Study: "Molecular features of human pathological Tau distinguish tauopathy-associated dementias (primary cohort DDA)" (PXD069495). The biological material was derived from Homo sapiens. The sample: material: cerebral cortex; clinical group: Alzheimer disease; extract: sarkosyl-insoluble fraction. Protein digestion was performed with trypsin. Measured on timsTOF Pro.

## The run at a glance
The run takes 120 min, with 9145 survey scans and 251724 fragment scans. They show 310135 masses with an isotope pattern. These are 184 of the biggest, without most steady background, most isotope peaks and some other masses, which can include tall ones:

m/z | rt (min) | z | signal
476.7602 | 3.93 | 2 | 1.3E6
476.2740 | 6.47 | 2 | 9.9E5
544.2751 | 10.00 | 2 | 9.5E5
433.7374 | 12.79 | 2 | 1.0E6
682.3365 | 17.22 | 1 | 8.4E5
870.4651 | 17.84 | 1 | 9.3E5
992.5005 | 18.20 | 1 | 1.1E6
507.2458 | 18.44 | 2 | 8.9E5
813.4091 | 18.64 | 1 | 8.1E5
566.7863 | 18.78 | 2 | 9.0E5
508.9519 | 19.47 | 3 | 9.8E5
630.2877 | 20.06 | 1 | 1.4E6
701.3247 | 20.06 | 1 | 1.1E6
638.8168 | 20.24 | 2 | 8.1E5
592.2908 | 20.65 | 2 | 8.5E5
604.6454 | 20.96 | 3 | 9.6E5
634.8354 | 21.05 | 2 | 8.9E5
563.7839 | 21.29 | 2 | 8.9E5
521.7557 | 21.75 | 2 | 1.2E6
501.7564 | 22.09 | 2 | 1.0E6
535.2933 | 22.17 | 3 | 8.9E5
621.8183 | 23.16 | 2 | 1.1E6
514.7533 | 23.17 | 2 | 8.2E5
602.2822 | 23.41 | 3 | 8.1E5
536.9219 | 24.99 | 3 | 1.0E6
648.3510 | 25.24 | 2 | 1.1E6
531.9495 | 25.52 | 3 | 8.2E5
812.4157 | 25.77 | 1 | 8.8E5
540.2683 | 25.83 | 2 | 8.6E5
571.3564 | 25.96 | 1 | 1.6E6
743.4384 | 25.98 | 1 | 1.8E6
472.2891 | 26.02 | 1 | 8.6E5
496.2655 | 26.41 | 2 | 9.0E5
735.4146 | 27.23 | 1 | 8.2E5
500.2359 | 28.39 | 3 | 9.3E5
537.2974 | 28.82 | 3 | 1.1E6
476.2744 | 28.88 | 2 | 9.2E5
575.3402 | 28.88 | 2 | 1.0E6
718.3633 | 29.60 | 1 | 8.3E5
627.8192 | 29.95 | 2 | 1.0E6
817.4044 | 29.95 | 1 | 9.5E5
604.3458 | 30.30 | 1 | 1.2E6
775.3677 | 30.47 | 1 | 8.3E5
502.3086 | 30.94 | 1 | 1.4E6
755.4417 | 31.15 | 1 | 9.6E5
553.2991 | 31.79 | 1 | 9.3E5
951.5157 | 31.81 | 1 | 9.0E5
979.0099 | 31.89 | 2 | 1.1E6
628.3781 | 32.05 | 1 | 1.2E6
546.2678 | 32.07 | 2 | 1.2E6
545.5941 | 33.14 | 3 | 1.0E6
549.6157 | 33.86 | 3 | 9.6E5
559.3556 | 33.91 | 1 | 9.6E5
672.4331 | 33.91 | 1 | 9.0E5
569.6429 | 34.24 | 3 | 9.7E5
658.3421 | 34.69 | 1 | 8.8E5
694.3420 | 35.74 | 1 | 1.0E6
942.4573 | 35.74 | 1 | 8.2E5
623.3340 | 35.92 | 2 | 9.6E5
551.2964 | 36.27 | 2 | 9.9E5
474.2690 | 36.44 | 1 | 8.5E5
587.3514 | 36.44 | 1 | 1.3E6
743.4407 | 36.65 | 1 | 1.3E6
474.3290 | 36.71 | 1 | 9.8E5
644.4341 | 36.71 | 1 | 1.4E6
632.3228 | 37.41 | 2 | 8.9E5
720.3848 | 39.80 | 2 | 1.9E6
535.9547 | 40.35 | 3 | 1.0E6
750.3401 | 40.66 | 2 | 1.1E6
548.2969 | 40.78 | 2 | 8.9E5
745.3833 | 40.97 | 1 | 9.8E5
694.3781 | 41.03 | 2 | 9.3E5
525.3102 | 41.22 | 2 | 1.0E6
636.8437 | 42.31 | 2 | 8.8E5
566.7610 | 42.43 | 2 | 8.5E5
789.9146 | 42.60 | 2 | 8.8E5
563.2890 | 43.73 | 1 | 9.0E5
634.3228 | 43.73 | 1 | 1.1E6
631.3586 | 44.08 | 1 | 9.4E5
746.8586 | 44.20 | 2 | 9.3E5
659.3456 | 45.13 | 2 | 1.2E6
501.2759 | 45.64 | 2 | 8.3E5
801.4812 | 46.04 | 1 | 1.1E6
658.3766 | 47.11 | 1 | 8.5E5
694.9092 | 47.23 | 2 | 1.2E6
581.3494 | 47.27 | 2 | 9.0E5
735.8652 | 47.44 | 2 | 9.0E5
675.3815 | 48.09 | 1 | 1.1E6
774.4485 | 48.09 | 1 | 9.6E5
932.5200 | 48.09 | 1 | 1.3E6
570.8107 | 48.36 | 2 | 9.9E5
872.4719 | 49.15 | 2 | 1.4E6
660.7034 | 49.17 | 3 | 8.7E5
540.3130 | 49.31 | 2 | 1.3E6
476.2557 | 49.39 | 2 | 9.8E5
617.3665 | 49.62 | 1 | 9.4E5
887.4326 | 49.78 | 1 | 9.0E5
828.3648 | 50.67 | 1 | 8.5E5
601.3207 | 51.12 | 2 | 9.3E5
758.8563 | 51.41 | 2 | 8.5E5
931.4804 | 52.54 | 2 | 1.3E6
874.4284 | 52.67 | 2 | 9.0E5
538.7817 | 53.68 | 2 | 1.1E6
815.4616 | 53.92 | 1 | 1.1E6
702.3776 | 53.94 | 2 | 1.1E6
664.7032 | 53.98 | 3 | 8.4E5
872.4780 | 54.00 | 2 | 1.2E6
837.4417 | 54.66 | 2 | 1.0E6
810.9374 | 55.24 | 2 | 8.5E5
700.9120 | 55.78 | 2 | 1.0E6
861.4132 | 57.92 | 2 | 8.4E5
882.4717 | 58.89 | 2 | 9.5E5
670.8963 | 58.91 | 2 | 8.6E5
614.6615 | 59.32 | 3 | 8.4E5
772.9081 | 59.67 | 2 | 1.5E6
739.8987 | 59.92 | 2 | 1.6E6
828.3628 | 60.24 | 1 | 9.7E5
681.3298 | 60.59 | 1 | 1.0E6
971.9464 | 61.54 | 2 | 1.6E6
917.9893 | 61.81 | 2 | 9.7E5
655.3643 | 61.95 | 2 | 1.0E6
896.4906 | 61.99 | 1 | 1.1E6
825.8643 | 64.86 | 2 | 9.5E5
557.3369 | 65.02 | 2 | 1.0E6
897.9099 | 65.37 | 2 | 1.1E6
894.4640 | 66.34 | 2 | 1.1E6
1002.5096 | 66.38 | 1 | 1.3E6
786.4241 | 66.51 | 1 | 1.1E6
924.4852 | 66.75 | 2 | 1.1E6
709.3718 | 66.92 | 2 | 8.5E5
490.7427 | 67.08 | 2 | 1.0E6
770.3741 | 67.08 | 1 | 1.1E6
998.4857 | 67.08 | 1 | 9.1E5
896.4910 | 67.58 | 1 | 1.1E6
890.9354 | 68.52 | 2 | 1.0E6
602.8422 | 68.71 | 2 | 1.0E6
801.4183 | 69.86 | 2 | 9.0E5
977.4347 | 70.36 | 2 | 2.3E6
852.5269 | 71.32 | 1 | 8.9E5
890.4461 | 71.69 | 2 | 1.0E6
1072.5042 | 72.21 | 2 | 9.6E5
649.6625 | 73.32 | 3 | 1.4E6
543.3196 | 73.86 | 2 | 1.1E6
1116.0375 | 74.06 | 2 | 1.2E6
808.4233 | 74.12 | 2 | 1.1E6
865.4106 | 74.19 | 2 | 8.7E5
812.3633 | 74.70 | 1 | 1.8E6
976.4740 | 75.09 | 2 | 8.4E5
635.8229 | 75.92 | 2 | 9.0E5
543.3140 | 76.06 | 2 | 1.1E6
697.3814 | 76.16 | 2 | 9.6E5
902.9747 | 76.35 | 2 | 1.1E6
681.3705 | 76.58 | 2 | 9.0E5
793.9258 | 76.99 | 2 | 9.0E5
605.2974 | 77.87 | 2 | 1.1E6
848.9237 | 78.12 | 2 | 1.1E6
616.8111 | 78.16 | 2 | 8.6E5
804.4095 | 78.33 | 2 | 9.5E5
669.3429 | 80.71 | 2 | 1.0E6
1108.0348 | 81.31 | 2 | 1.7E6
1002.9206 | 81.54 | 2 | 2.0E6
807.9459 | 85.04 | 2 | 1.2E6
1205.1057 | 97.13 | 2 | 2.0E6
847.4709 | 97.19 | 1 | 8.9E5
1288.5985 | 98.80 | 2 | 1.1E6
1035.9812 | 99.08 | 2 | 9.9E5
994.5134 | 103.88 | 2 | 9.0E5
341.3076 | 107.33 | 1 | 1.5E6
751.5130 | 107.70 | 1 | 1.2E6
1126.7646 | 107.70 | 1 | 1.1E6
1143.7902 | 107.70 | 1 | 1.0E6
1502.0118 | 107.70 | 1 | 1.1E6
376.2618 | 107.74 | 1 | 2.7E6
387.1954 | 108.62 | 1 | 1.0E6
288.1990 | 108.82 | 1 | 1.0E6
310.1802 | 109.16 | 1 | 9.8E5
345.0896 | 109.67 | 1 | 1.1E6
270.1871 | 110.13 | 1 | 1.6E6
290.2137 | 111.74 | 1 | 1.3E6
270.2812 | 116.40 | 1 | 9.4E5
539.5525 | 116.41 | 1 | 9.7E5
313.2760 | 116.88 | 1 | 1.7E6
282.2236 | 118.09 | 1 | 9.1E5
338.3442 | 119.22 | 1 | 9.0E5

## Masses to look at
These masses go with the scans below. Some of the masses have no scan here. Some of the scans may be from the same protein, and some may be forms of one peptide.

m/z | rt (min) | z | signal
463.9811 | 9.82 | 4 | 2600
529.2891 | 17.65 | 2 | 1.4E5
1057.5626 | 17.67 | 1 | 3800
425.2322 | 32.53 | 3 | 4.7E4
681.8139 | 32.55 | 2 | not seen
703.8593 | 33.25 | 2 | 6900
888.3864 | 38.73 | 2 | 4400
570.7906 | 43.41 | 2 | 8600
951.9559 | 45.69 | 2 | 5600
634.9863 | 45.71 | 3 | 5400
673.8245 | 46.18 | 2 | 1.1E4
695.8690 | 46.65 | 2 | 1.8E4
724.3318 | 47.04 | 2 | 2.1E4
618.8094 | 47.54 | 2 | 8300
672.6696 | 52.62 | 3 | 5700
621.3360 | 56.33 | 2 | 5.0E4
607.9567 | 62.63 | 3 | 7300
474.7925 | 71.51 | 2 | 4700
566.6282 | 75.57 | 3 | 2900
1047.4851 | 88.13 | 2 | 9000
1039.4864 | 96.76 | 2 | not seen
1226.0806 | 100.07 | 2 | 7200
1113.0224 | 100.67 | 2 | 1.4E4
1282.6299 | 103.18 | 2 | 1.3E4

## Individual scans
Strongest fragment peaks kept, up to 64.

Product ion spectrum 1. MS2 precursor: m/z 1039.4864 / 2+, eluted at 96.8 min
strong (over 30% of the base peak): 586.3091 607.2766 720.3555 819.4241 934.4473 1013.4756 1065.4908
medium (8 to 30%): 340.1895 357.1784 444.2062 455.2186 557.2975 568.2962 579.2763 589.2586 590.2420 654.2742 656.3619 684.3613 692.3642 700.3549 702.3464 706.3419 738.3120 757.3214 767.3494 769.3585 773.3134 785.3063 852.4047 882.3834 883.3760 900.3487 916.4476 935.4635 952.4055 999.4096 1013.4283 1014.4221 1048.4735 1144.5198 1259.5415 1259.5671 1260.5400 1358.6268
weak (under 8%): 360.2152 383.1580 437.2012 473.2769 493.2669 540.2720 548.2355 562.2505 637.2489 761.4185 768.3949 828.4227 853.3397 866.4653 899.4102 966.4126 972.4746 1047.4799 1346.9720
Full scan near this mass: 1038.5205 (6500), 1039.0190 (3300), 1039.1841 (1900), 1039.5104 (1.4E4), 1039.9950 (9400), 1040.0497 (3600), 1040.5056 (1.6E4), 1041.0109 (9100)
Best match: YSDQLIVDMPTDNPELDL
How sure: 90%
From: Receptor-type tyrosine-protein phosphatase zeta (PTPRZ1, P23471)
Peak labels: 1013.4756 (y9), 720.3555 (b6), 586.3091 (y5), 607.2766 (b5), 819.4241 (b7), 1065.4908 (b9), 934.4473 (b8), 702.3464 (b6-H2O), 579.2763 (a5), 654.2742 (PTDNPE internal), 1144.5198 (y10), 700.3549 (y6), 589.2586 (b5-H2O), 916.4476 (b8-H2O), 1358.6268 (y12), 692.3642 (a6), 590.2420 (b5-NH3), 444.2062 (SDQL internal), 340.1895 (PEL internal), 357.1784 (DQL internal), 568.2962 (y5-H2O), 1048.4735 (b9-NH3), 1259.5415 (y11), 360.2152 (y3), 1047.4799 (b9-H2O), 899.4102 (y8-NH3)

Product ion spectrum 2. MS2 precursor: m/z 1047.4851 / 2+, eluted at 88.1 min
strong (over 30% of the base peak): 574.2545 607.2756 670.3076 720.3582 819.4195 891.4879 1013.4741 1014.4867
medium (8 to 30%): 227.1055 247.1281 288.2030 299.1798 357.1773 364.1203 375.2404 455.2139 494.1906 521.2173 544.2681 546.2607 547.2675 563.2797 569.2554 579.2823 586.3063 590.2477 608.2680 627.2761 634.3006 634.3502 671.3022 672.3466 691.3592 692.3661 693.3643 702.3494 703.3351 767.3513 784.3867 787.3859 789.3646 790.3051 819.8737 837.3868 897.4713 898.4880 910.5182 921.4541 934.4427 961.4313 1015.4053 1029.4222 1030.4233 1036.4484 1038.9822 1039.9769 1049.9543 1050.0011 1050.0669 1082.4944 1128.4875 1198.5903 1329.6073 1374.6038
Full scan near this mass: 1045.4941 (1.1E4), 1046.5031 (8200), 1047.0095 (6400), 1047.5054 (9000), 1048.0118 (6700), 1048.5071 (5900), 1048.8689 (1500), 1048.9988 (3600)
Against scan 1, this peptide measures about 16.00 Da heavier. Recurring here: that scan's b5, b6, b7, b8, y5 and y9. Moved by the same mass: that scan's y12 to 1374.6038.
Best match: YSDQLIVDM(+15.99)PTDNPELDL
How sure: 90%
From: Receptor-type tyrosine-protein phosphatase zeta (PTPRZ1, P23471)
Peak labels: 720.3582 (b6), 819.4195 (b7), 1013.4741 (y9), 607.2756 (b5), 586.3063 (y5), 702.3494 (b6-H2O), 1374.6038 (y12), 494.1906 (b4), 455.2139 (PELD internal), 247.1281 (y2), 703.3351 (b6-NH3), 357.1773 (DQL internal), 590.2477 (b5-NH3), 1038.9822 (precursor-NH3(2+)), 934.4427 (b8)

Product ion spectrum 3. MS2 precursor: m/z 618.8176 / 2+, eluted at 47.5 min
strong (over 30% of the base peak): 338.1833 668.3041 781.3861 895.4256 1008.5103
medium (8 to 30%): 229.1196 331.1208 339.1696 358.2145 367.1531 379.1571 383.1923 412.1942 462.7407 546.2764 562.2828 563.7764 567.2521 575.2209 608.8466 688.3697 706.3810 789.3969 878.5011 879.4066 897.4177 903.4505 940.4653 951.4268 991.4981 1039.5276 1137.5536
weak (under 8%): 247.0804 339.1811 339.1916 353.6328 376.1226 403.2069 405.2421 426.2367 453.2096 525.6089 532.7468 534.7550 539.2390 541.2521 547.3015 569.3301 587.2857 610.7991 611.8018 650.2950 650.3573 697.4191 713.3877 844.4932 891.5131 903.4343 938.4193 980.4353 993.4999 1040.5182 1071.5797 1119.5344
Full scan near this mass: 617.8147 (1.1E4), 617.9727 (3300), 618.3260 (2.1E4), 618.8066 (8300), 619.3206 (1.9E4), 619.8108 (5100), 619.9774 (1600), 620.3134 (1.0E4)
Best match: VEINLTNDYR
How sure: 99%
From: Receptor-type tyrosine-protein phosphatase zeta (PTPRZ1, P23471)
Peak labels: 895.4256 (y7), 668.3041 (y5), 1008.5103 (y8), 338.1833 (y2), 781.3861 (y6), 1137.5536 (y9), 567.2521 (y4), 229.1196 (b2), 453.2096 (y3), 569.3301 (b5), 1119.5344 (y9-H2O), 650.2950 (y5-H2O)

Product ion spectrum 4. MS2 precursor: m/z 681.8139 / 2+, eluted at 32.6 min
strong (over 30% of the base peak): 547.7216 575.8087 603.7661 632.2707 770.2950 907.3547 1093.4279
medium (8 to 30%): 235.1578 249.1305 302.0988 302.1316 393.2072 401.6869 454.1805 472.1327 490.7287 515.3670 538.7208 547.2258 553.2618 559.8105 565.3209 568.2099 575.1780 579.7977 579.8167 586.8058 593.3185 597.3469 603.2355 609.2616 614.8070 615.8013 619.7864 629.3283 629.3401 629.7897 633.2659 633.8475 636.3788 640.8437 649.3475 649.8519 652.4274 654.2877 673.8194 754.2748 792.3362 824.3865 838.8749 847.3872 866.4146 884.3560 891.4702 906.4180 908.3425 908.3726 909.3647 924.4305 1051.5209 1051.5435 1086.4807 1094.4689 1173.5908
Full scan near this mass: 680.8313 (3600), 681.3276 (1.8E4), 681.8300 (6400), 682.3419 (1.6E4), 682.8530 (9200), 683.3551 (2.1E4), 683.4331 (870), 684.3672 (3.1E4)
Best match: VGIWHC(+71.04)GSC(+71.04)MK
How sure: 99%
From: Large ribosomal subunit protein eL43 (RPL37A, P61513)
Peak labels: 770.2950 (y6), 907.3547 (y7), 632.2707 (y10(2+)), 1093.4279 (y8), 603.7661 (y9(2+)), 547.2258 (y8(2+)), 824.3865 (b7), 593.3185 (b5), 565.3209 (a5), 454.1805 (y7(2+))

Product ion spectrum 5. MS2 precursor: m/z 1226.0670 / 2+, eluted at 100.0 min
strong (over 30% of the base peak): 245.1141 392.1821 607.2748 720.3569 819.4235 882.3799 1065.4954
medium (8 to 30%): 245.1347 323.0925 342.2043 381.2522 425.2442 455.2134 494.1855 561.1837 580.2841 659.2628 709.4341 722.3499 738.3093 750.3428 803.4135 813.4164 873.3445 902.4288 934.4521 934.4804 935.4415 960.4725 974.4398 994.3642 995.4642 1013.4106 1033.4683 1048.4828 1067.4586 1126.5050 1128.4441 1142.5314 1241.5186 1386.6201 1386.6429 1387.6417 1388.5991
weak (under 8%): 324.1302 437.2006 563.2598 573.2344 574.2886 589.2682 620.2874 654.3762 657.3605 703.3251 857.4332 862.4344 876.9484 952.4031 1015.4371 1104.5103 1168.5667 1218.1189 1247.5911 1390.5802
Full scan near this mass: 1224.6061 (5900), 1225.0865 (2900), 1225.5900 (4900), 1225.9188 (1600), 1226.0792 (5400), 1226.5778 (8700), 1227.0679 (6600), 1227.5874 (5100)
Against scan 1, the neutral mass is about 373.16 Da heavier. The peaks in common include that scan's b5, b6, b7, b8 and b9. Moved by the same mass: that scan's y9 to 1386.6429 (y12 here).
Best match: YSDQLIVDMPTDNPELDLFPE
How sure: 99%
From: Receptor-type tyrosine-protein phosphatase zeta (PTPRZ1, P23471)
Peak labels: 245.1141 (y2), 720.3569 (b6), 1065.4954 (b9), 819.4235 (b7), 607.2748 (b5), 392.1821 (y3), 455.2134 (PELD internal), 934.4521 (b8), 1387.6417 (y12 iso1), 1386.6429 (y12), 342.2043 (LDL internal), 494.1855 (b4), 620.2874 (y5), 703.3251 (b6-NH3), 589.2682 (b5-H2O)

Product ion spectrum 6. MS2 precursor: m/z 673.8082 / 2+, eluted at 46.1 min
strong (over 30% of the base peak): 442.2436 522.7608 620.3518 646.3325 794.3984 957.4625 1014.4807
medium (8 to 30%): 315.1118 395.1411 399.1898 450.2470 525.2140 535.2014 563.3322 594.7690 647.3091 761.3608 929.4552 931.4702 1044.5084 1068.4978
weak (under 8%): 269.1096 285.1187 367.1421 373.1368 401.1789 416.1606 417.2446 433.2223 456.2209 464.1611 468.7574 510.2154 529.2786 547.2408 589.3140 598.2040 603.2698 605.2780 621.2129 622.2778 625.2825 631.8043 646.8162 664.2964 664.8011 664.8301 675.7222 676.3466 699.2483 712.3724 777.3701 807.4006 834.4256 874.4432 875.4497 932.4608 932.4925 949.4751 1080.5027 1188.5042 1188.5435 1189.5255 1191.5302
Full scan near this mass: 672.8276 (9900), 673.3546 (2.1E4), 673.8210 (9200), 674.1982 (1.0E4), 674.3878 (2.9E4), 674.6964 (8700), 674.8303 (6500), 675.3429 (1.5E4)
Best match: GTC(+71.04)GYC(+71.04)GLQFR
How sure: 99%
From: NADH dehydrogenase [ubiquinone] iron-sulfur protein 6, mitochondrial (NDUFS6, O75380)
Peak labels: 794.3984 (y6), 1014.4807 (y8), 620.3518 (y5), 957.4625 (y7), 594.7690 (y9(2+)), 450.2470 (y3), 395.1411 (C(+71.04)GY internal), 563.3322 (y4), 535.2014 (b5-H2O), 315.1118 (b3-H2O), 777.3701 (y6-NH3), 664.8011 (precursor-H2O(2+)), 433.2223 (y3-NH3)

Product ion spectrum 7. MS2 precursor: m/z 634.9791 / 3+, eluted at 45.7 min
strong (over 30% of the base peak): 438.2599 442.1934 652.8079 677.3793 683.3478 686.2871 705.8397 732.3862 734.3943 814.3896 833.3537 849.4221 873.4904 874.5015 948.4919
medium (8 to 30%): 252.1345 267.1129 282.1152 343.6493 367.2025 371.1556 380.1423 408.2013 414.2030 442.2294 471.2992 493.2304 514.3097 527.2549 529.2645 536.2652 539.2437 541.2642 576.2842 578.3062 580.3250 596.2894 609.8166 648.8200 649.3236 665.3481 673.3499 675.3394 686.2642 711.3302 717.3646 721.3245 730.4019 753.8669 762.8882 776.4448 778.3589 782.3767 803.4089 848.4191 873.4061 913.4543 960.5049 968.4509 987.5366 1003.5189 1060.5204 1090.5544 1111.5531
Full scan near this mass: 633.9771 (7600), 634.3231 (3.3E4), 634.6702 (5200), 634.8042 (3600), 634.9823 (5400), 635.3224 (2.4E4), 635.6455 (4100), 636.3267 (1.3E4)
Best match: TDYINANYVDGYNRPK
How sure: 99%
From: Receptor-type tyrosine-protein phosphatase zeta (PTPRZ1, P23471)
Peak labels: 849.4221 (y7), 948.4919 (y8), 734.3943 (y6), 705.8397 (y12(2+)), 677.3793 (y5), 649.3236 (y11(2+) iso1), 380.1423 (b3), 514.3097 (y4), 1111.5531 (y9), 753.8669 (y13-NH3(2+)), 493.2304 (b4), 717.3646 (y6-NH3), 648.8200 (y11(2+))

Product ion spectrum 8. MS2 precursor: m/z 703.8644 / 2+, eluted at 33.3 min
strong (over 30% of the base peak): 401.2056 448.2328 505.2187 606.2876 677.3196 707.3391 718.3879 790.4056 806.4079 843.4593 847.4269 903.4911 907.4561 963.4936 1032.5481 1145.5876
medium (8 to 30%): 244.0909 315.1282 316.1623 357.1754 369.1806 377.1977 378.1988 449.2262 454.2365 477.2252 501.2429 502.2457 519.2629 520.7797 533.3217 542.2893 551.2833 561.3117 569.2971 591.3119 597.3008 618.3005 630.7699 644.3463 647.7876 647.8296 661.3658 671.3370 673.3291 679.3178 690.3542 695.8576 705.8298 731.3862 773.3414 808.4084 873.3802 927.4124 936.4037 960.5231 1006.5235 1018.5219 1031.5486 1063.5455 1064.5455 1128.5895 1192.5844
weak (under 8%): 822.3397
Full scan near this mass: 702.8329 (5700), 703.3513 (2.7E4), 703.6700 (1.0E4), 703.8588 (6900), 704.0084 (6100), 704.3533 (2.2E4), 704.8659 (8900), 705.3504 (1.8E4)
Best match: TIEGVTVTSQM(+15.99)PK
How sure: 99%
From: AP-3 complex subunit mu-2 (AP3M2, P53677)
Peak labels: 907.4561 (y8), 707.3391 (y6), 606.2876 (y5), 401.2056 (b4), 843.4593 (y8-CH4SO), 806.4079 (y7), 1192.5844 (y11), 1064.5455 (y10 iso1), 1063.5455 (y10), 1006.5235 (y9), 542.2893 (y5-CH4SO), 1128.5895 (y11-CH4SO), 454.2365 (y8(2+)), 519.2629 (y4)

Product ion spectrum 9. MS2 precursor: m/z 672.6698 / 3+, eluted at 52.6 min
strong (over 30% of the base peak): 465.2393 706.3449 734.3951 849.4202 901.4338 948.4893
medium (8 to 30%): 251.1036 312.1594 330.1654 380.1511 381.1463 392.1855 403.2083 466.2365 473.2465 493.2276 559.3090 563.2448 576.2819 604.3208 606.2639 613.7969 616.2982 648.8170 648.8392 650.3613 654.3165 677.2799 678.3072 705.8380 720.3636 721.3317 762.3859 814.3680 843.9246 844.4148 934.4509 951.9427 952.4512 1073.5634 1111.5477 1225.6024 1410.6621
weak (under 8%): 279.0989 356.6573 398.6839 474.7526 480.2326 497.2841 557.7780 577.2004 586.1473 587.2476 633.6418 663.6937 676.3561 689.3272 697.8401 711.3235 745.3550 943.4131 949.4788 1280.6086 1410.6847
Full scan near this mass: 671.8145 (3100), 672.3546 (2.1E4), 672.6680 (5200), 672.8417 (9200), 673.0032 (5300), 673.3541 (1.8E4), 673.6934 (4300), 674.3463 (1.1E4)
Compared with scan 7, the neutral mass is about 113.07 Da heavier. Shared peaks include scan 7's y6, y7, y8, y9, y11(2+) and y12(2+).
Best match: LTDYINANYVDGYNRPK
How sure: 99%
From: Receptor-type tyrosine-protein phosphatase zeta (PTPRZ1, P23471)
Peak labels: 849.4202 (y7), 734.3951 (y6), 948.4893 (y8), 706.3449 (y12(2+) iso1), 901.4338 (y15(2+)), 705.8380 (y12(2+)), 251.1036 (DY-CO internal), 762.3859 (y13(2+)), 1111.5477 (y9), 648.8170 (y11(2+)), 330.1654 (b3), 720.3636 (b6), 493.2276 (b4), 951.9427 (y16(2+)), 1225.6024 (y10), 843.9246 (y14(2+)), 466.2365 (y8-NH3(2+)), 312.1594 (b3-H2O), 279.0989 (DY internal), 497.2841 (y4-NH3), 474.7526 (y8(2+)), 1410.6847 (y12)

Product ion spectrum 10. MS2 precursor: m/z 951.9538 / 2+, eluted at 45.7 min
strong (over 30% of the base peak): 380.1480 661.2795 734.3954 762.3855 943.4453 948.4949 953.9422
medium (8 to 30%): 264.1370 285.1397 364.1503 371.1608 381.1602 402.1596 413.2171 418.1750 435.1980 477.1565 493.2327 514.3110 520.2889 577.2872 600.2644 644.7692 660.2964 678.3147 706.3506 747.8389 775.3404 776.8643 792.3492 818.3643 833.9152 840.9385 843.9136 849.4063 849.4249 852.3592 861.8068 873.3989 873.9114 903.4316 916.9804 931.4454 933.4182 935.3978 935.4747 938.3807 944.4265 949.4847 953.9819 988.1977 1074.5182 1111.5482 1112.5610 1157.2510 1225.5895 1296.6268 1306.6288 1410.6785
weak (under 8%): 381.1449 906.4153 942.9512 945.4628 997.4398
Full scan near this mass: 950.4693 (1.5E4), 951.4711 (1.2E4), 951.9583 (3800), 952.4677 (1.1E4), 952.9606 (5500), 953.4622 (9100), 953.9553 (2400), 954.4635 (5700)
The same neutral mass as scan 7, at another charge and at about the same time. Recurring here: that scan's b3, b4, y4, y6, y7, y8 and y9.
Best match: TDYINANYVDGYNRPK
How sure: 99%
From: Receptor-type tyrosine-protein phosphatase zeta (PTPRZ1, P23471)
Peak labels: 734.3954 (y6), 380.1480 (b3), 943.4453 (precursor-NH3(2+)), 762.3855 (y13(2+)), 661.2795 (b6-NH3), 948.4949 (y8), 849.4249 (y7), 1225.5895 (y10), 514.3110 (y4), 493.2327 (b4), 792.3492 (b7), 843.9136 (y14(2+)), 678.3147 (b6), 1410.6785 (y12), 1296.6268 (y11), 1112.5610 (y9 iso1), 1111.5482 (y9), 413.2171 (INAN internal), 775.3404 (b7-NH3), 938.3807 (b8-NH3), 931.4454 (y8-NH3), 660.2964 (b6-H2O), 942.9512 (precursor-H2O(2+))

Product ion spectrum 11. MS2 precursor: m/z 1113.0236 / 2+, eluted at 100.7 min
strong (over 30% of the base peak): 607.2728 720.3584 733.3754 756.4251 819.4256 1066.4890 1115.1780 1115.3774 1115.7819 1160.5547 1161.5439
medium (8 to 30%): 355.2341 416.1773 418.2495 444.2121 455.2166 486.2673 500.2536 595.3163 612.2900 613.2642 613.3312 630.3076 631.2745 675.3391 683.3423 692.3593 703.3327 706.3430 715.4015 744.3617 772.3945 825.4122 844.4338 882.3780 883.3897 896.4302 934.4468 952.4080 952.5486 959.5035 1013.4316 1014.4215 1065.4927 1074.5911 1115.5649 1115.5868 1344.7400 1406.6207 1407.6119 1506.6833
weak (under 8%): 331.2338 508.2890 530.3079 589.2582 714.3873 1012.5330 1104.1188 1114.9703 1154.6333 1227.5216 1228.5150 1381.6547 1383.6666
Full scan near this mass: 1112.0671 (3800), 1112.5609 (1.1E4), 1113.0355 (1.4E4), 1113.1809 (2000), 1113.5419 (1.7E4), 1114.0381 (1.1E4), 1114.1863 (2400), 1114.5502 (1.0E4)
Relative to scan 1, the neutral mass is about 147.07 Da heavier. The peaks in common include that scan's b5, b6, b7, b8 and b9. Moved by the same mass: scan 1's y5 to 733.3754 (y6 here), y9 to 1160.5547 (y10 here), y11 to 1406.6207 (y12 here).
Best match: YSDQLIVDMPTDNPELDLF
How sure: 90%
From: Receptor-type tyrosine-protein phosphatase zeta (PTPRZ1, P23471)
Peak labels: 720.3584 (b6), 1160.5547 (y10), 607.2728 (b5), 819.4256 (b7), 1066.4890 (b9 iso1), 733.3754 (y6), 1065.4927 (b9), 934.4468 (b8), 455.2166 (PELD internal), 444.2121 (SDQL internal), 692.3593 (a6), 355.2341 (QLI internal), 1407.6119 (y12 iso1), 1406.6207 (y12), 703.3327 (b6-NH3), 589.2582 (b5-H2O)

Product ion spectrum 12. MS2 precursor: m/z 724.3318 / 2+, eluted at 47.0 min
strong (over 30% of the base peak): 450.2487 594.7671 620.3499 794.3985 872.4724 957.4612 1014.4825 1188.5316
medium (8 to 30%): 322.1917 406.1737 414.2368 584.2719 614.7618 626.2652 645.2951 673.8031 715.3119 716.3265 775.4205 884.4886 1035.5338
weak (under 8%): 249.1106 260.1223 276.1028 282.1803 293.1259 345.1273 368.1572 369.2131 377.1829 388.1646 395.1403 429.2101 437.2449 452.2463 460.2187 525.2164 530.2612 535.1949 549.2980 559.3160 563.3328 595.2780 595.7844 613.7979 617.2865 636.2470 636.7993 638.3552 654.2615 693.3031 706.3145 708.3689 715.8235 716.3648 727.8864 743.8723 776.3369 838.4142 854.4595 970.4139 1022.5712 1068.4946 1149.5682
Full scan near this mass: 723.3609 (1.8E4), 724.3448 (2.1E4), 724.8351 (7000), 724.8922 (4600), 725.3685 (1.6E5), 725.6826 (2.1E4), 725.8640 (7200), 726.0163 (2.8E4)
Against scan 6, the neutral mass is about 101.05 Da heavier. Shared peaks include scan 6's y3, y4, y5, y6, y7, y8 and y9(2+).
Best match: TGTC(+71.04)GYC(+71.04)GLQFR
How sure: 99%
From: NADH dehydrogenase [ubiquinone] iron-sulfur protein 6, mitochondrial (NDUFS6, O75380)
Peak labels: 794.3985 (y6), 1014.4825 (y8), 620.3499 (y5), 957.4612 (y7), 594.7671 (y9(2+)), 450.2487 (y3), 1188.5316 (y9), 626.2652 (a6), 322.1917 (y2), 645.2951 (y10(2+)), 715.3119 (precursor-H2O(2+)), 673.8031 (y11(2+)), 563.3328 (y4), 636.2470 (b6-H2O), 654.2615 (b6), 715.8235 (precursor-NH3(2+)), 395.1403 (C(+71.04)GY internal), 276.1028 (TC(+71.04) internal), 260.1223 (b3)

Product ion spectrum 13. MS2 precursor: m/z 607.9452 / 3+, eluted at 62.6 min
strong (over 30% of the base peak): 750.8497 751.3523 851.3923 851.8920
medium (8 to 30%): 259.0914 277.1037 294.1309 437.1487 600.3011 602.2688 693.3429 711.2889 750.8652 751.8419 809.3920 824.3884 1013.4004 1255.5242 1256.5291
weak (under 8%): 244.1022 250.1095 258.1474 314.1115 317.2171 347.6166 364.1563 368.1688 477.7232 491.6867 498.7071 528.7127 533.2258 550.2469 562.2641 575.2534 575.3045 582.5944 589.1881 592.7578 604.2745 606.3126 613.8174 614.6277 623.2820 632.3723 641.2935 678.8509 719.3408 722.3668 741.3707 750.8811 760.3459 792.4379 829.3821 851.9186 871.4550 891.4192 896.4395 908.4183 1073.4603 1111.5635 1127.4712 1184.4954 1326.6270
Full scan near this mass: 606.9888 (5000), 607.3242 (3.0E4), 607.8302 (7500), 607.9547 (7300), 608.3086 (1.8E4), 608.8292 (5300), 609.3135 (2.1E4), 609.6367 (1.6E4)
Best match: C(+71.04)FDADRFSSFEEAVK
How sure: 99%
From: Receptor-type tyrosine-protein phosphatase zeta (PTPRZ1, P23471)
Peak labels: 751.3523 (y13(2+) iso1), 750.8497 (y13(2+)), 824.3884 (y14(2+)), 294.1309 (a2), 693.3429 (y12(2+)), 437.1487 (b3), 809.3920 (y7), 1013.4004 (b8), 602.2688 (precursor-NH3(3+)), 600.3011 (y10(2+)), 575.3045 (y5), 317.2171 (y3), 722.3668 (y6), 498.7071 (b8-NH3(2+)), 896.4395 (y8)

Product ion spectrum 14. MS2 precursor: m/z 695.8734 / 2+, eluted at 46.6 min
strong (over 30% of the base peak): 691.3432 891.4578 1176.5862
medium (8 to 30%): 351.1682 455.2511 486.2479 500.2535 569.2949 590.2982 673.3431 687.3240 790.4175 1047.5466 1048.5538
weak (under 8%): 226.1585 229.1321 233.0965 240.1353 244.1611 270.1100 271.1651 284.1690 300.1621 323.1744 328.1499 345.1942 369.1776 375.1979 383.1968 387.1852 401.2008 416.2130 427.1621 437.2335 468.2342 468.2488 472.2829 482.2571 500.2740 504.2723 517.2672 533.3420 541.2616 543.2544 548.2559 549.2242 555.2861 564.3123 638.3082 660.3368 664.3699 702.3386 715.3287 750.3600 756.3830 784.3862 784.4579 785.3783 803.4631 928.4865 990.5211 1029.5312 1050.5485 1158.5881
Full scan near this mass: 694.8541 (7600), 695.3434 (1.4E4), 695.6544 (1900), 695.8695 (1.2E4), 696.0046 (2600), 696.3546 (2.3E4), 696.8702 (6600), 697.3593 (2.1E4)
Relative to scan 8, the neutral mass is about 15.98 Da lighter. Shared peaks include that scan's b4. Moved by the same mass: that scan's y5 to 590.2982, y6 to 691.3432, y7 to 790.4175, y8 to 891.4578, y9 to 990.5211.
Best match: TIEGVTVTSQMPK
How sure: 99%
From: AP-3 complex subunit mu-2 (AP3M2, P53677)
Peak labels: 891.4578 (y8), 691.3432 (y6), 1176.5862 (y11), 590.2982 (y5), 790.4175 (y7), 1047.5466 (y10), 673.3431 (y6-H2O), 500.2740 (b5), 383.1968 (b4-H2O), 387.1852 (EGVT internal), 401.2008 (b4), 244.1611 (y2), 416.2130 (VTSQ internal), 1029.5312 (y10-H2O), 990.5211 (y9), 1158.5881 (y11-H2O), 437.2335 (y8-H2O(2+)), 482.2571 (b5-H2O)

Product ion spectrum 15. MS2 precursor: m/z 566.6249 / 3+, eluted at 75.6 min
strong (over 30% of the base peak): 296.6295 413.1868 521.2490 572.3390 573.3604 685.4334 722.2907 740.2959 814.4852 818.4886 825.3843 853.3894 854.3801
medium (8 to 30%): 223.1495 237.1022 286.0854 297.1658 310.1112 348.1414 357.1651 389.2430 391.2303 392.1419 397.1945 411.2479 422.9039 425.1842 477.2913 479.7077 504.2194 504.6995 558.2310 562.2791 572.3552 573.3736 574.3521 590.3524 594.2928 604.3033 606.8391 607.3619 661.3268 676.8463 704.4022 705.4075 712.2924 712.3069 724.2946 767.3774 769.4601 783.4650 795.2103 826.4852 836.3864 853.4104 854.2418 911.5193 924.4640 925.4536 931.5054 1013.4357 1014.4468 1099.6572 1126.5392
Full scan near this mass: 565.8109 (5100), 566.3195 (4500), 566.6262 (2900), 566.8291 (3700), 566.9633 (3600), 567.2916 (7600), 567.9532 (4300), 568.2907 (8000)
Best match: none found

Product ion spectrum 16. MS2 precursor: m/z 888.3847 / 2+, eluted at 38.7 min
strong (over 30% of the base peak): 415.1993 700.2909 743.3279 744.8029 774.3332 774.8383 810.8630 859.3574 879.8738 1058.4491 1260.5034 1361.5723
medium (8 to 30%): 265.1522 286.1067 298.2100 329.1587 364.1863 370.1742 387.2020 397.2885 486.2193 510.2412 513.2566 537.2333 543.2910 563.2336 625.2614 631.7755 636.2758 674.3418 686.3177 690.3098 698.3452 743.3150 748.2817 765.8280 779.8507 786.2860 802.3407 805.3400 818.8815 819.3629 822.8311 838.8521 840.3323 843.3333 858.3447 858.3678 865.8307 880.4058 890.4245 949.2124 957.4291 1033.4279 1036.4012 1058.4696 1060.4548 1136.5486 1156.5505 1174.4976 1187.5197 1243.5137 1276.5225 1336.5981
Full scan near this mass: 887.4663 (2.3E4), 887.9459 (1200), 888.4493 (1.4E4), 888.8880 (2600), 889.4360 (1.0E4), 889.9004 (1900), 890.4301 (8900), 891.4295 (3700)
Best match: VEWTSDTVDNEHMGR
How sure: 99%
From: E3 ubiquitin-protein ligase PPP1R11 (PPP1R11, O60927)
Peak labels: 1260.5034 (y11), 774.8383 (y13(2+) iso1), 774.3332 (y13(2+)), 879.8738 (precursor-NH3(2+)), 1361.5723 (y12), 700.2909 (b6-H2O), 743.3279 (y6), 415.1993 (b3), 840.3323 (y7-H2O), 387.2020 (a3), 765.8280 (y13-NH3(2+)), 1243.5137 (y11-NH3), 838.8521 (y14(2+)), 858.3447 (y7), 1033.4279 (b9), 957.4291 (y8), 1276.5225 (b11), 819.3629 (b7), 1058.4696 (y9)

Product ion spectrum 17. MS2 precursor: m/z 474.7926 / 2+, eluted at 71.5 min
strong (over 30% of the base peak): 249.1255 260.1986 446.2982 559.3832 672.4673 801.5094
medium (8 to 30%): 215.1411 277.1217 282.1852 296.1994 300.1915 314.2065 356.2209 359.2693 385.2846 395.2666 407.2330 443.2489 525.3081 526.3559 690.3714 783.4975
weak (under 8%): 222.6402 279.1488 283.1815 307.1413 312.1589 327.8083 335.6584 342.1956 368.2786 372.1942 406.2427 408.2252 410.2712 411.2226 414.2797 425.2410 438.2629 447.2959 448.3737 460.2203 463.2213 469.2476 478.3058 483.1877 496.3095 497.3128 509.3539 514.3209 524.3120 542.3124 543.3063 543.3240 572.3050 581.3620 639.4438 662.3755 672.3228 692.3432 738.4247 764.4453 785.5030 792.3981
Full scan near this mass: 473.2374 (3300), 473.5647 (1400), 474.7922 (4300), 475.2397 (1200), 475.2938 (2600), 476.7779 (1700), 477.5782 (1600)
Best match: FELISVIK
How sure: 99%
From: Receptor-type tyrosine-protein phosphatase zeta (PTPRZ1, P23471)
Peak labels: 672.4673 (y6), 559.3832 (y5), 801.5094 (y7), 446.2982 (y4), 249.1255 (a2), 260.1986 (y2), 314.2065 (LIS internal), 296.1994 (LIS-H2O internal), 783.4975 (y7-H2O), 215.1411 (y4-NH3(2+)), 300.1915 (ISV internal), 359.2693 (y3), 277.1217 (b2), 356.2209 (ELI internal), 443.2489 (ELIS internal), 572.3050 (b5-H2O), 372.1942 (b3-H2O)

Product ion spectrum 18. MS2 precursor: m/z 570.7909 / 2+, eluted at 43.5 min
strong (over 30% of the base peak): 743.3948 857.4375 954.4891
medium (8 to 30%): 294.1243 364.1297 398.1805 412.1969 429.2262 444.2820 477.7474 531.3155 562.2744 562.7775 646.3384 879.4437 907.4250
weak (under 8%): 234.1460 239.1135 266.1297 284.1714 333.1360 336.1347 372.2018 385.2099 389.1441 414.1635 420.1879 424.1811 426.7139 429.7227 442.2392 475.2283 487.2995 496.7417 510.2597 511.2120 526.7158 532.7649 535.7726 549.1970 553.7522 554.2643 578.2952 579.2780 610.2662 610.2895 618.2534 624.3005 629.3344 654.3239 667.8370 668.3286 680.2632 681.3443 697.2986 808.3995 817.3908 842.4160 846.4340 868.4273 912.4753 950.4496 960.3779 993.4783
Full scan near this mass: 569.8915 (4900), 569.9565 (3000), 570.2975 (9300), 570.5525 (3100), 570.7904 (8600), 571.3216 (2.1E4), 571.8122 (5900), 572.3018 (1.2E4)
Best match: WPNPDSPISK
How sure: 99%
From: Receptor-type tyrosine-protein phosphatase zeta (PTPRZ1, P23471)
Peak labels: 743.3948 (y7), 954.4891 (y9), 857.4375 (y8), 444.2820 (y4), 531.3155 (y5), 562.7775 (precursor-NH3(2+) iso1), 646.3384 (y6), 562.2744 (precursor-NH3(2+)), 429.2262 (y8(2+)), 477.7474 (y9(2+)), 398.1805 (b3), 907.4250 (b8), 697.2986 (b6), 511.2120 (PNPDS internal), 510.2597 (PDSPI internal), 610.2662 (b5), 234.1460 (y2), 266.1297 (b2-H2O), 680.2632 (b6-NH3), 372.2018 (y7(2+)), 385.2099 (SPIS internal), 424.1811 (PNPD internal), 414.1635 (NPDS internal)

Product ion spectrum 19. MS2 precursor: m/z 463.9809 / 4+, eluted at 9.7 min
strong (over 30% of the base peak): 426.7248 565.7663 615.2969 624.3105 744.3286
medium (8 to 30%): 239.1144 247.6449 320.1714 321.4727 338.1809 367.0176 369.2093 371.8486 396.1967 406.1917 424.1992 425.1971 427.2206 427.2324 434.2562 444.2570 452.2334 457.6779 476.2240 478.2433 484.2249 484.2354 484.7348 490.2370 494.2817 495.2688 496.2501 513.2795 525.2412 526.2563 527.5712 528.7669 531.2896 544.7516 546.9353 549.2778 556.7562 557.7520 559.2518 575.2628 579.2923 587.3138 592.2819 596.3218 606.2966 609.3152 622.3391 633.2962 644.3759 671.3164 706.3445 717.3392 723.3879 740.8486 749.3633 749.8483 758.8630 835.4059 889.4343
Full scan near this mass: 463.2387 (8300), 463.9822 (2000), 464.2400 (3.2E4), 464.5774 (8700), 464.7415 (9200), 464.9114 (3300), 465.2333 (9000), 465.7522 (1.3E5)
Best match: VTHTGQVYDDKDYRR
How sure: 99%
From: NADH dehydrogenase [ubiquinone] iron-sulfur protein 6, mitochondrial (NDUFS6, O75380)
Peak labels: 565.7663 (y8(2+)), 624.3105 (b6), 615.2969 (y9(2+)), 426.7248 (y6(2+)), 369.2093 (y5(2+)), 606.2966 (b6-H2O), 494.2817 (y3), 592.2819 (y4-NH3), 338.1809 (b3), 247.6449 (y3(2+)), 749.8483 (y12-NH3(2+)), 835.4059 (y6-NH3), 484.2354 (y7(2+)), 556.7562 (y8-H2O(2+)), 496.2501 (b5), 609.3152 (y4), 671.3164 (b12-H2O(2+)), 723.3879 (b7), 239.1144 (TH internal), 478.2433 (b5-H2O), 706.3445 (b7-NH3), 320.1714 (b3-H2O), 749.3633 (y12-H2O(2+))
Further peaks fit a co-eluting peptide: ARSDEGQLSPATR [z=3] - 444.2570 (y4), 531.2896 (y5), 559.2518 (b5), 644.3759 (y6), 744.3286 (b7)

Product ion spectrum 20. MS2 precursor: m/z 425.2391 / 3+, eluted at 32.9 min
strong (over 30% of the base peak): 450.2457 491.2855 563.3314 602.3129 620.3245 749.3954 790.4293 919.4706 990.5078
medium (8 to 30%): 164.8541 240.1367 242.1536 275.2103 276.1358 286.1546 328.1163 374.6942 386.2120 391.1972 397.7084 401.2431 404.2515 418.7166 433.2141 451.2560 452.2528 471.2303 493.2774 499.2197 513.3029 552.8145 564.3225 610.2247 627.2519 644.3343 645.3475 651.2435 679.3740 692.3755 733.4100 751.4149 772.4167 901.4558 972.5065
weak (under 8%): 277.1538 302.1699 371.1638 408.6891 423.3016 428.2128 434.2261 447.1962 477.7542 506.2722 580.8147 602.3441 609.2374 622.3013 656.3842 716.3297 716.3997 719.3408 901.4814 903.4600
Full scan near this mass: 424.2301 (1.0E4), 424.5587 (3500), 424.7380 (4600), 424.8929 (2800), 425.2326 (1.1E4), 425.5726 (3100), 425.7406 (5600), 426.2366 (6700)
Best match: IGLAEGLESEKK
How sure: 99%
From: Receptor-type tyrosine-protein phosphatase zeta (PTPRZ1, P23471)
Peak labels: 790.4293 (y7), 620.3245 (y5), 919.4706 (y8), 990.5078 (y9), 491.2855 (y4), 602.3129 (y5-H2O), 733.4100 (y6), 901.4558 (y8-H2O), 404.2515 (y3), 275.2103 (y2), 972.5065 (y9-H2O), 772.4167 (y7-H2O), 580.8147 (y11(2+))

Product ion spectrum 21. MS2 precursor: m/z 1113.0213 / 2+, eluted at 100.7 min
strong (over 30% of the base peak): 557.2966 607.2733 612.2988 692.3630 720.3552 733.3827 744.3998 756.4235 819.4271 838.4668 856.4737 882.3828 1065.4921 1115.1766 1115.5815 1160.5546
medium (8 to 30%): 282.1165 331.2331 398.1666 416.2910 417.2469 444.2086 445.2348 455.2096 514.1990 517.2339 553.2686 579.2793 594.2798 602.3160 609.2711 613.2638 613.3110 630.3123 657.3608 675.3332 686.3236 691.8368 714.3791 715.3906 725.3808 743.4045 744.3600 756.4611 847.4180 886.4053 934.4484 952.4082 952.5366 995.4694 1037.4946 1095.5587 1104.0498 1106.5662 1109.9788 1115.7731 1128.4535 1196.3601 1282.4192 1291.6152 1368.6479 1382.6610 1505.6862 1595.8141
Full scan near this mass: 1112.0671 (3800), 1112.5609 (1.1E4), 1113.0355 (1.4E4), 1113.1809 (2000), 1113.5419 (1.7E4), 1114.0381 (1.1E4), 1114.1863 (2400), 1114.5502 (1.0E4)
The same precursor as scan 11 and at about the same time. Shared peaks include scan 11's b5, b6, b7, b8, b9, y6 and y10.
Best match: YSDQLIVDMPTDNPELDLF
How sure: 90%
From: Receptor-type tyrosine-protein phosphatase zeta (PTPRZ1, P23471)
Peak labels: 720.3552 (b6), 819.4271 (b7), 1160.5546 (y10), 1065.4921 (b9), 733.3827 (y6), 607.2733 (b5), 692.3630 (a6), 579.2793 (a5), 934.4484 (b8), 444.2086 (SDQL internal), 1505.6862 (y13), 847.4180 (y7), 1037.4946 (a9)

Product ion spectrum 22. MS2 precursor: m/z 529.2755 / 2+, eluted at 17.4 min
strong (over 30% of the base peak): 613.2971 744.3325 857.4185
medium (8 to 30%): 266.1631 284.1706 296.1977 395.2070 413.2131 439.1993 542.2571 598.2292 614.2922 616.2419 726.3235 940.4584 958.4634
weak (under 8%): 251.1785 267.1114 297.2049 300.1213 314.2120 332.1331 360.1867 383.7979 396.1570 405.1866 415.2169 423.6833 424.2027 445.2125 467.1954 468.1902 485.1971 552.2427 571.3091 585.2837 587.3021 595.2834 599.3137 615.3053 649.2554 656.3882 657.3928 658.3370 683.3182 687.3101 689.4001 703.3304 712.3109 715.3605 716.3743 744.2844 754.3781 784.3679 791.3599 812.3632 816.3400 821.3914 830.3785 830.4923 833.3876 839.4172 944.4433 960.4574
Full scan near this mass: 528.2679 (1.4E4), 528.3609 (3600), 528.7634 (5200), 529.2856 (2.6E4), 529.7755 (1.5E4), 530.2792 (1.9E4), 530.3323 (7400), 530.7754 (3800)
Best match: VTLMAEEHK
How sure: 99%
From: Receptor-type tyrosine-protein phosphatase zeta (PTPRZ1, P23471)
Peak labels: 744.3325 (y6), 857.4185 (y7), 613.2971 (y5), 958.4634 (y8), 542.2571 (y4), 284.1706 (y2), 296.1977 (b3-H2O), 413.2131 (y3), 726.3235 (y6-H2O), 395.2070 (y3-H2O), 940.4584 (y8-H2O), 266.1631 (y2-H2O), 595.2834 (y5-H2O), 445.2125 (LMAE internal)

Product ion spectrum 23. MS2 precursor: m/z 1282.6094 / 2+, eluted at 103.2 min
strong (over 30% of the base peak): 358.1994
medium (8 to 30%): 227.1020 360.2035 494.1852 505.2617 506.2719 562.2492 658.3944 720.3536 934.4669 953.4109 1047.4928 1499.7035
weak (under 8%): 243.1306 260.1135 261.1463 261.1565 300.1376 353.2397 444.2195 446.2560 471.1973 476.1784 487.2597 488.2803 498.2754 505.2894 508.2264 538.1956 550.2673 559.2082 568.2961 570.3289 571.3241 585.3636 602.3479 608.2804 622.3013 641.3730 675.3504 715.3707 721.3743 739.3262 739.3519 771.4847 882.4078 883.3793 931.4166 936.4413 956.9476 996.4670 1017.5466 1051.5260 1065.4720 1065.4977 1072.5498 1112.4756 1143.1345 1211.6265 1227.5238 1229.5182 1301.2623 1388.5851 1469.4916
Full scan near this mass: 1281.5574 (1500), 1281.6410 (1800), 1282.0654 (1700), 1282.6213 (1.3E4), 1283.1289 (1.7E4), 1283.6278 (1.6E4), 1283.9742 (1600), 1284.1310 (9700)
Compared with scan 5, the neutral mass is about 113.08 Da heavier. Recurring here: scan 5's b4, b6, b8 and b9. Shifted by that mass: that scan's y2 to 358.1994 (y3 here), y3 to 505.2617 (y4 here), y12 to 1499.7035 (y13 here).
Best match: YSDQLIVDMPTDNPELDLFPEL
How sure: 90%
From: Receptor-type tyrosine-protein phosphatase zeta (PTPRZ1, P23471)
Peak labels: 358.1994 (y3), 720.3536 (b6), 1499.7035 (y13), 505.2617 (y4), 227.1020 (PE internal), 934.4669 (b8), 494.1852 (b4), 1047.4928 (b9-H2O), 261.1463 (y2), 261.1565 (LF internal), 476.1784 (b4-H2O), 487.2597 (y4-H2O), 243.1306 (y2-H2O), 715.3707 (y6-H2O), 1065.4977 (b9), 1072.5498 (y9), 568.2961 (PELDL internal)

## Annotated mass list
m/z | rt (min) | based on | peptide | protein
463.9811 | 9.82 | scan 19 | VTHTGQVYDDKDYRR | NDUFS6
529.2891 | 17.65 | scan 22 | VTLMAEEHK | PTPRZ1
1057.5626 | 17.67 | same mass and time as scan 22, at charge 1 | VTLMAEEHK | PTPRZ1
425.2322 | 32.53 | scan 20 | IGLAEGLESEKK | PTPRZ1
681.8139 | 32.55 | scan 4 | VGIWHC(+71.04)GSC(+71.04)MK | RPL37A
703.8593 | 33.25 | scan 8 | TIEGVTVTSQM(+15.99)PK | AP3M2
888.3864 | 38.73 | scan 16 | VEWTSDTVDNEHMGR | PPP1R11
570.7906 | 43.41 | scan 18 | WPNPDSPISK | PTPRZ1
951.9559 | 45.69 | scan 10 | TDYINANYVDGYNRPK | PTPRZ1
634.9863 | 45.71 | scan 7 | TDYINANYVDGYNRPK | PTPRZ1
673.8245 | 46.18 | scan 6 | GTC(+71.04)GYC(+71.04)GLQFR | NDUFS6
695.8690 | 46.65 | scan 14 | TIEGVTVTSQMPK | AP3M2
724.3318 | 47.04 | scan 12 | TGTC(+71.04)GYC(+71.04)GLQFR | NDUFS6
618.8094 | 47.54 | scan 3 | VEINLTNDYR | PTPRZ1
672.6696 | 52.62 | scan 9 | LTDYINANYVDGYNRPK | PTPRZ1
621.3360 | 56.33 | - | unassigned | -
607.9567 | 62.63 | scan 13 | C(+71.04)FDADRFSSFEEAVK | PTPRZ1
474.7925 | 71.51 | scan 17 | FELISVIK | PTPRZ1
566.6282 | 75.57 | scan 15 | unassigned | -
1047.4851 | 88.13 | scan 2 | YSDQLIVDM(+15.99)PTDNPELDL | PTPRZ1
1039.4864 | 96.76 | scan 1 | YSDQLIVDMPTDNPELDL | PTPRZ1
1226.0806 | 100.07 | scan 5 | YSDQLIVDMPTDNPELDLFPE | PTPRZ1
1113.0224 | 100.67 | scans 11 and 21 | YSDQLIVDMPTDNPELDLF | PTPRZ1
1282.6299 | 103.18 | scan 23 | YSDQLIVDMPTDNPELDLFPEL | PTPRZ1

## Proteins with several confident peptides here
- Scans 1, 2, 3, 5, 7, 9, 10, 11, 13, 17, 18, 20, 21, 22 and 23: 12 peptides of Receptor-type tyrosine-protein phosphatase zeta (PTPRZ1, P23471). These scans cover residues 102-111, 157-171, 400-421, 1625-1636, 1779-1795, 2149-2157, 2191-2200 and 2202-2209 of its 2315 residues.
- Scans 6, 12 and 19: 3 peptides of NADH dehydrogenase [ubiquinone] iron-sulfur protein 6, mitochondrial (NDUFS6, O75380). These scans cover residues 39-53 and 109-120 of its 124 residues.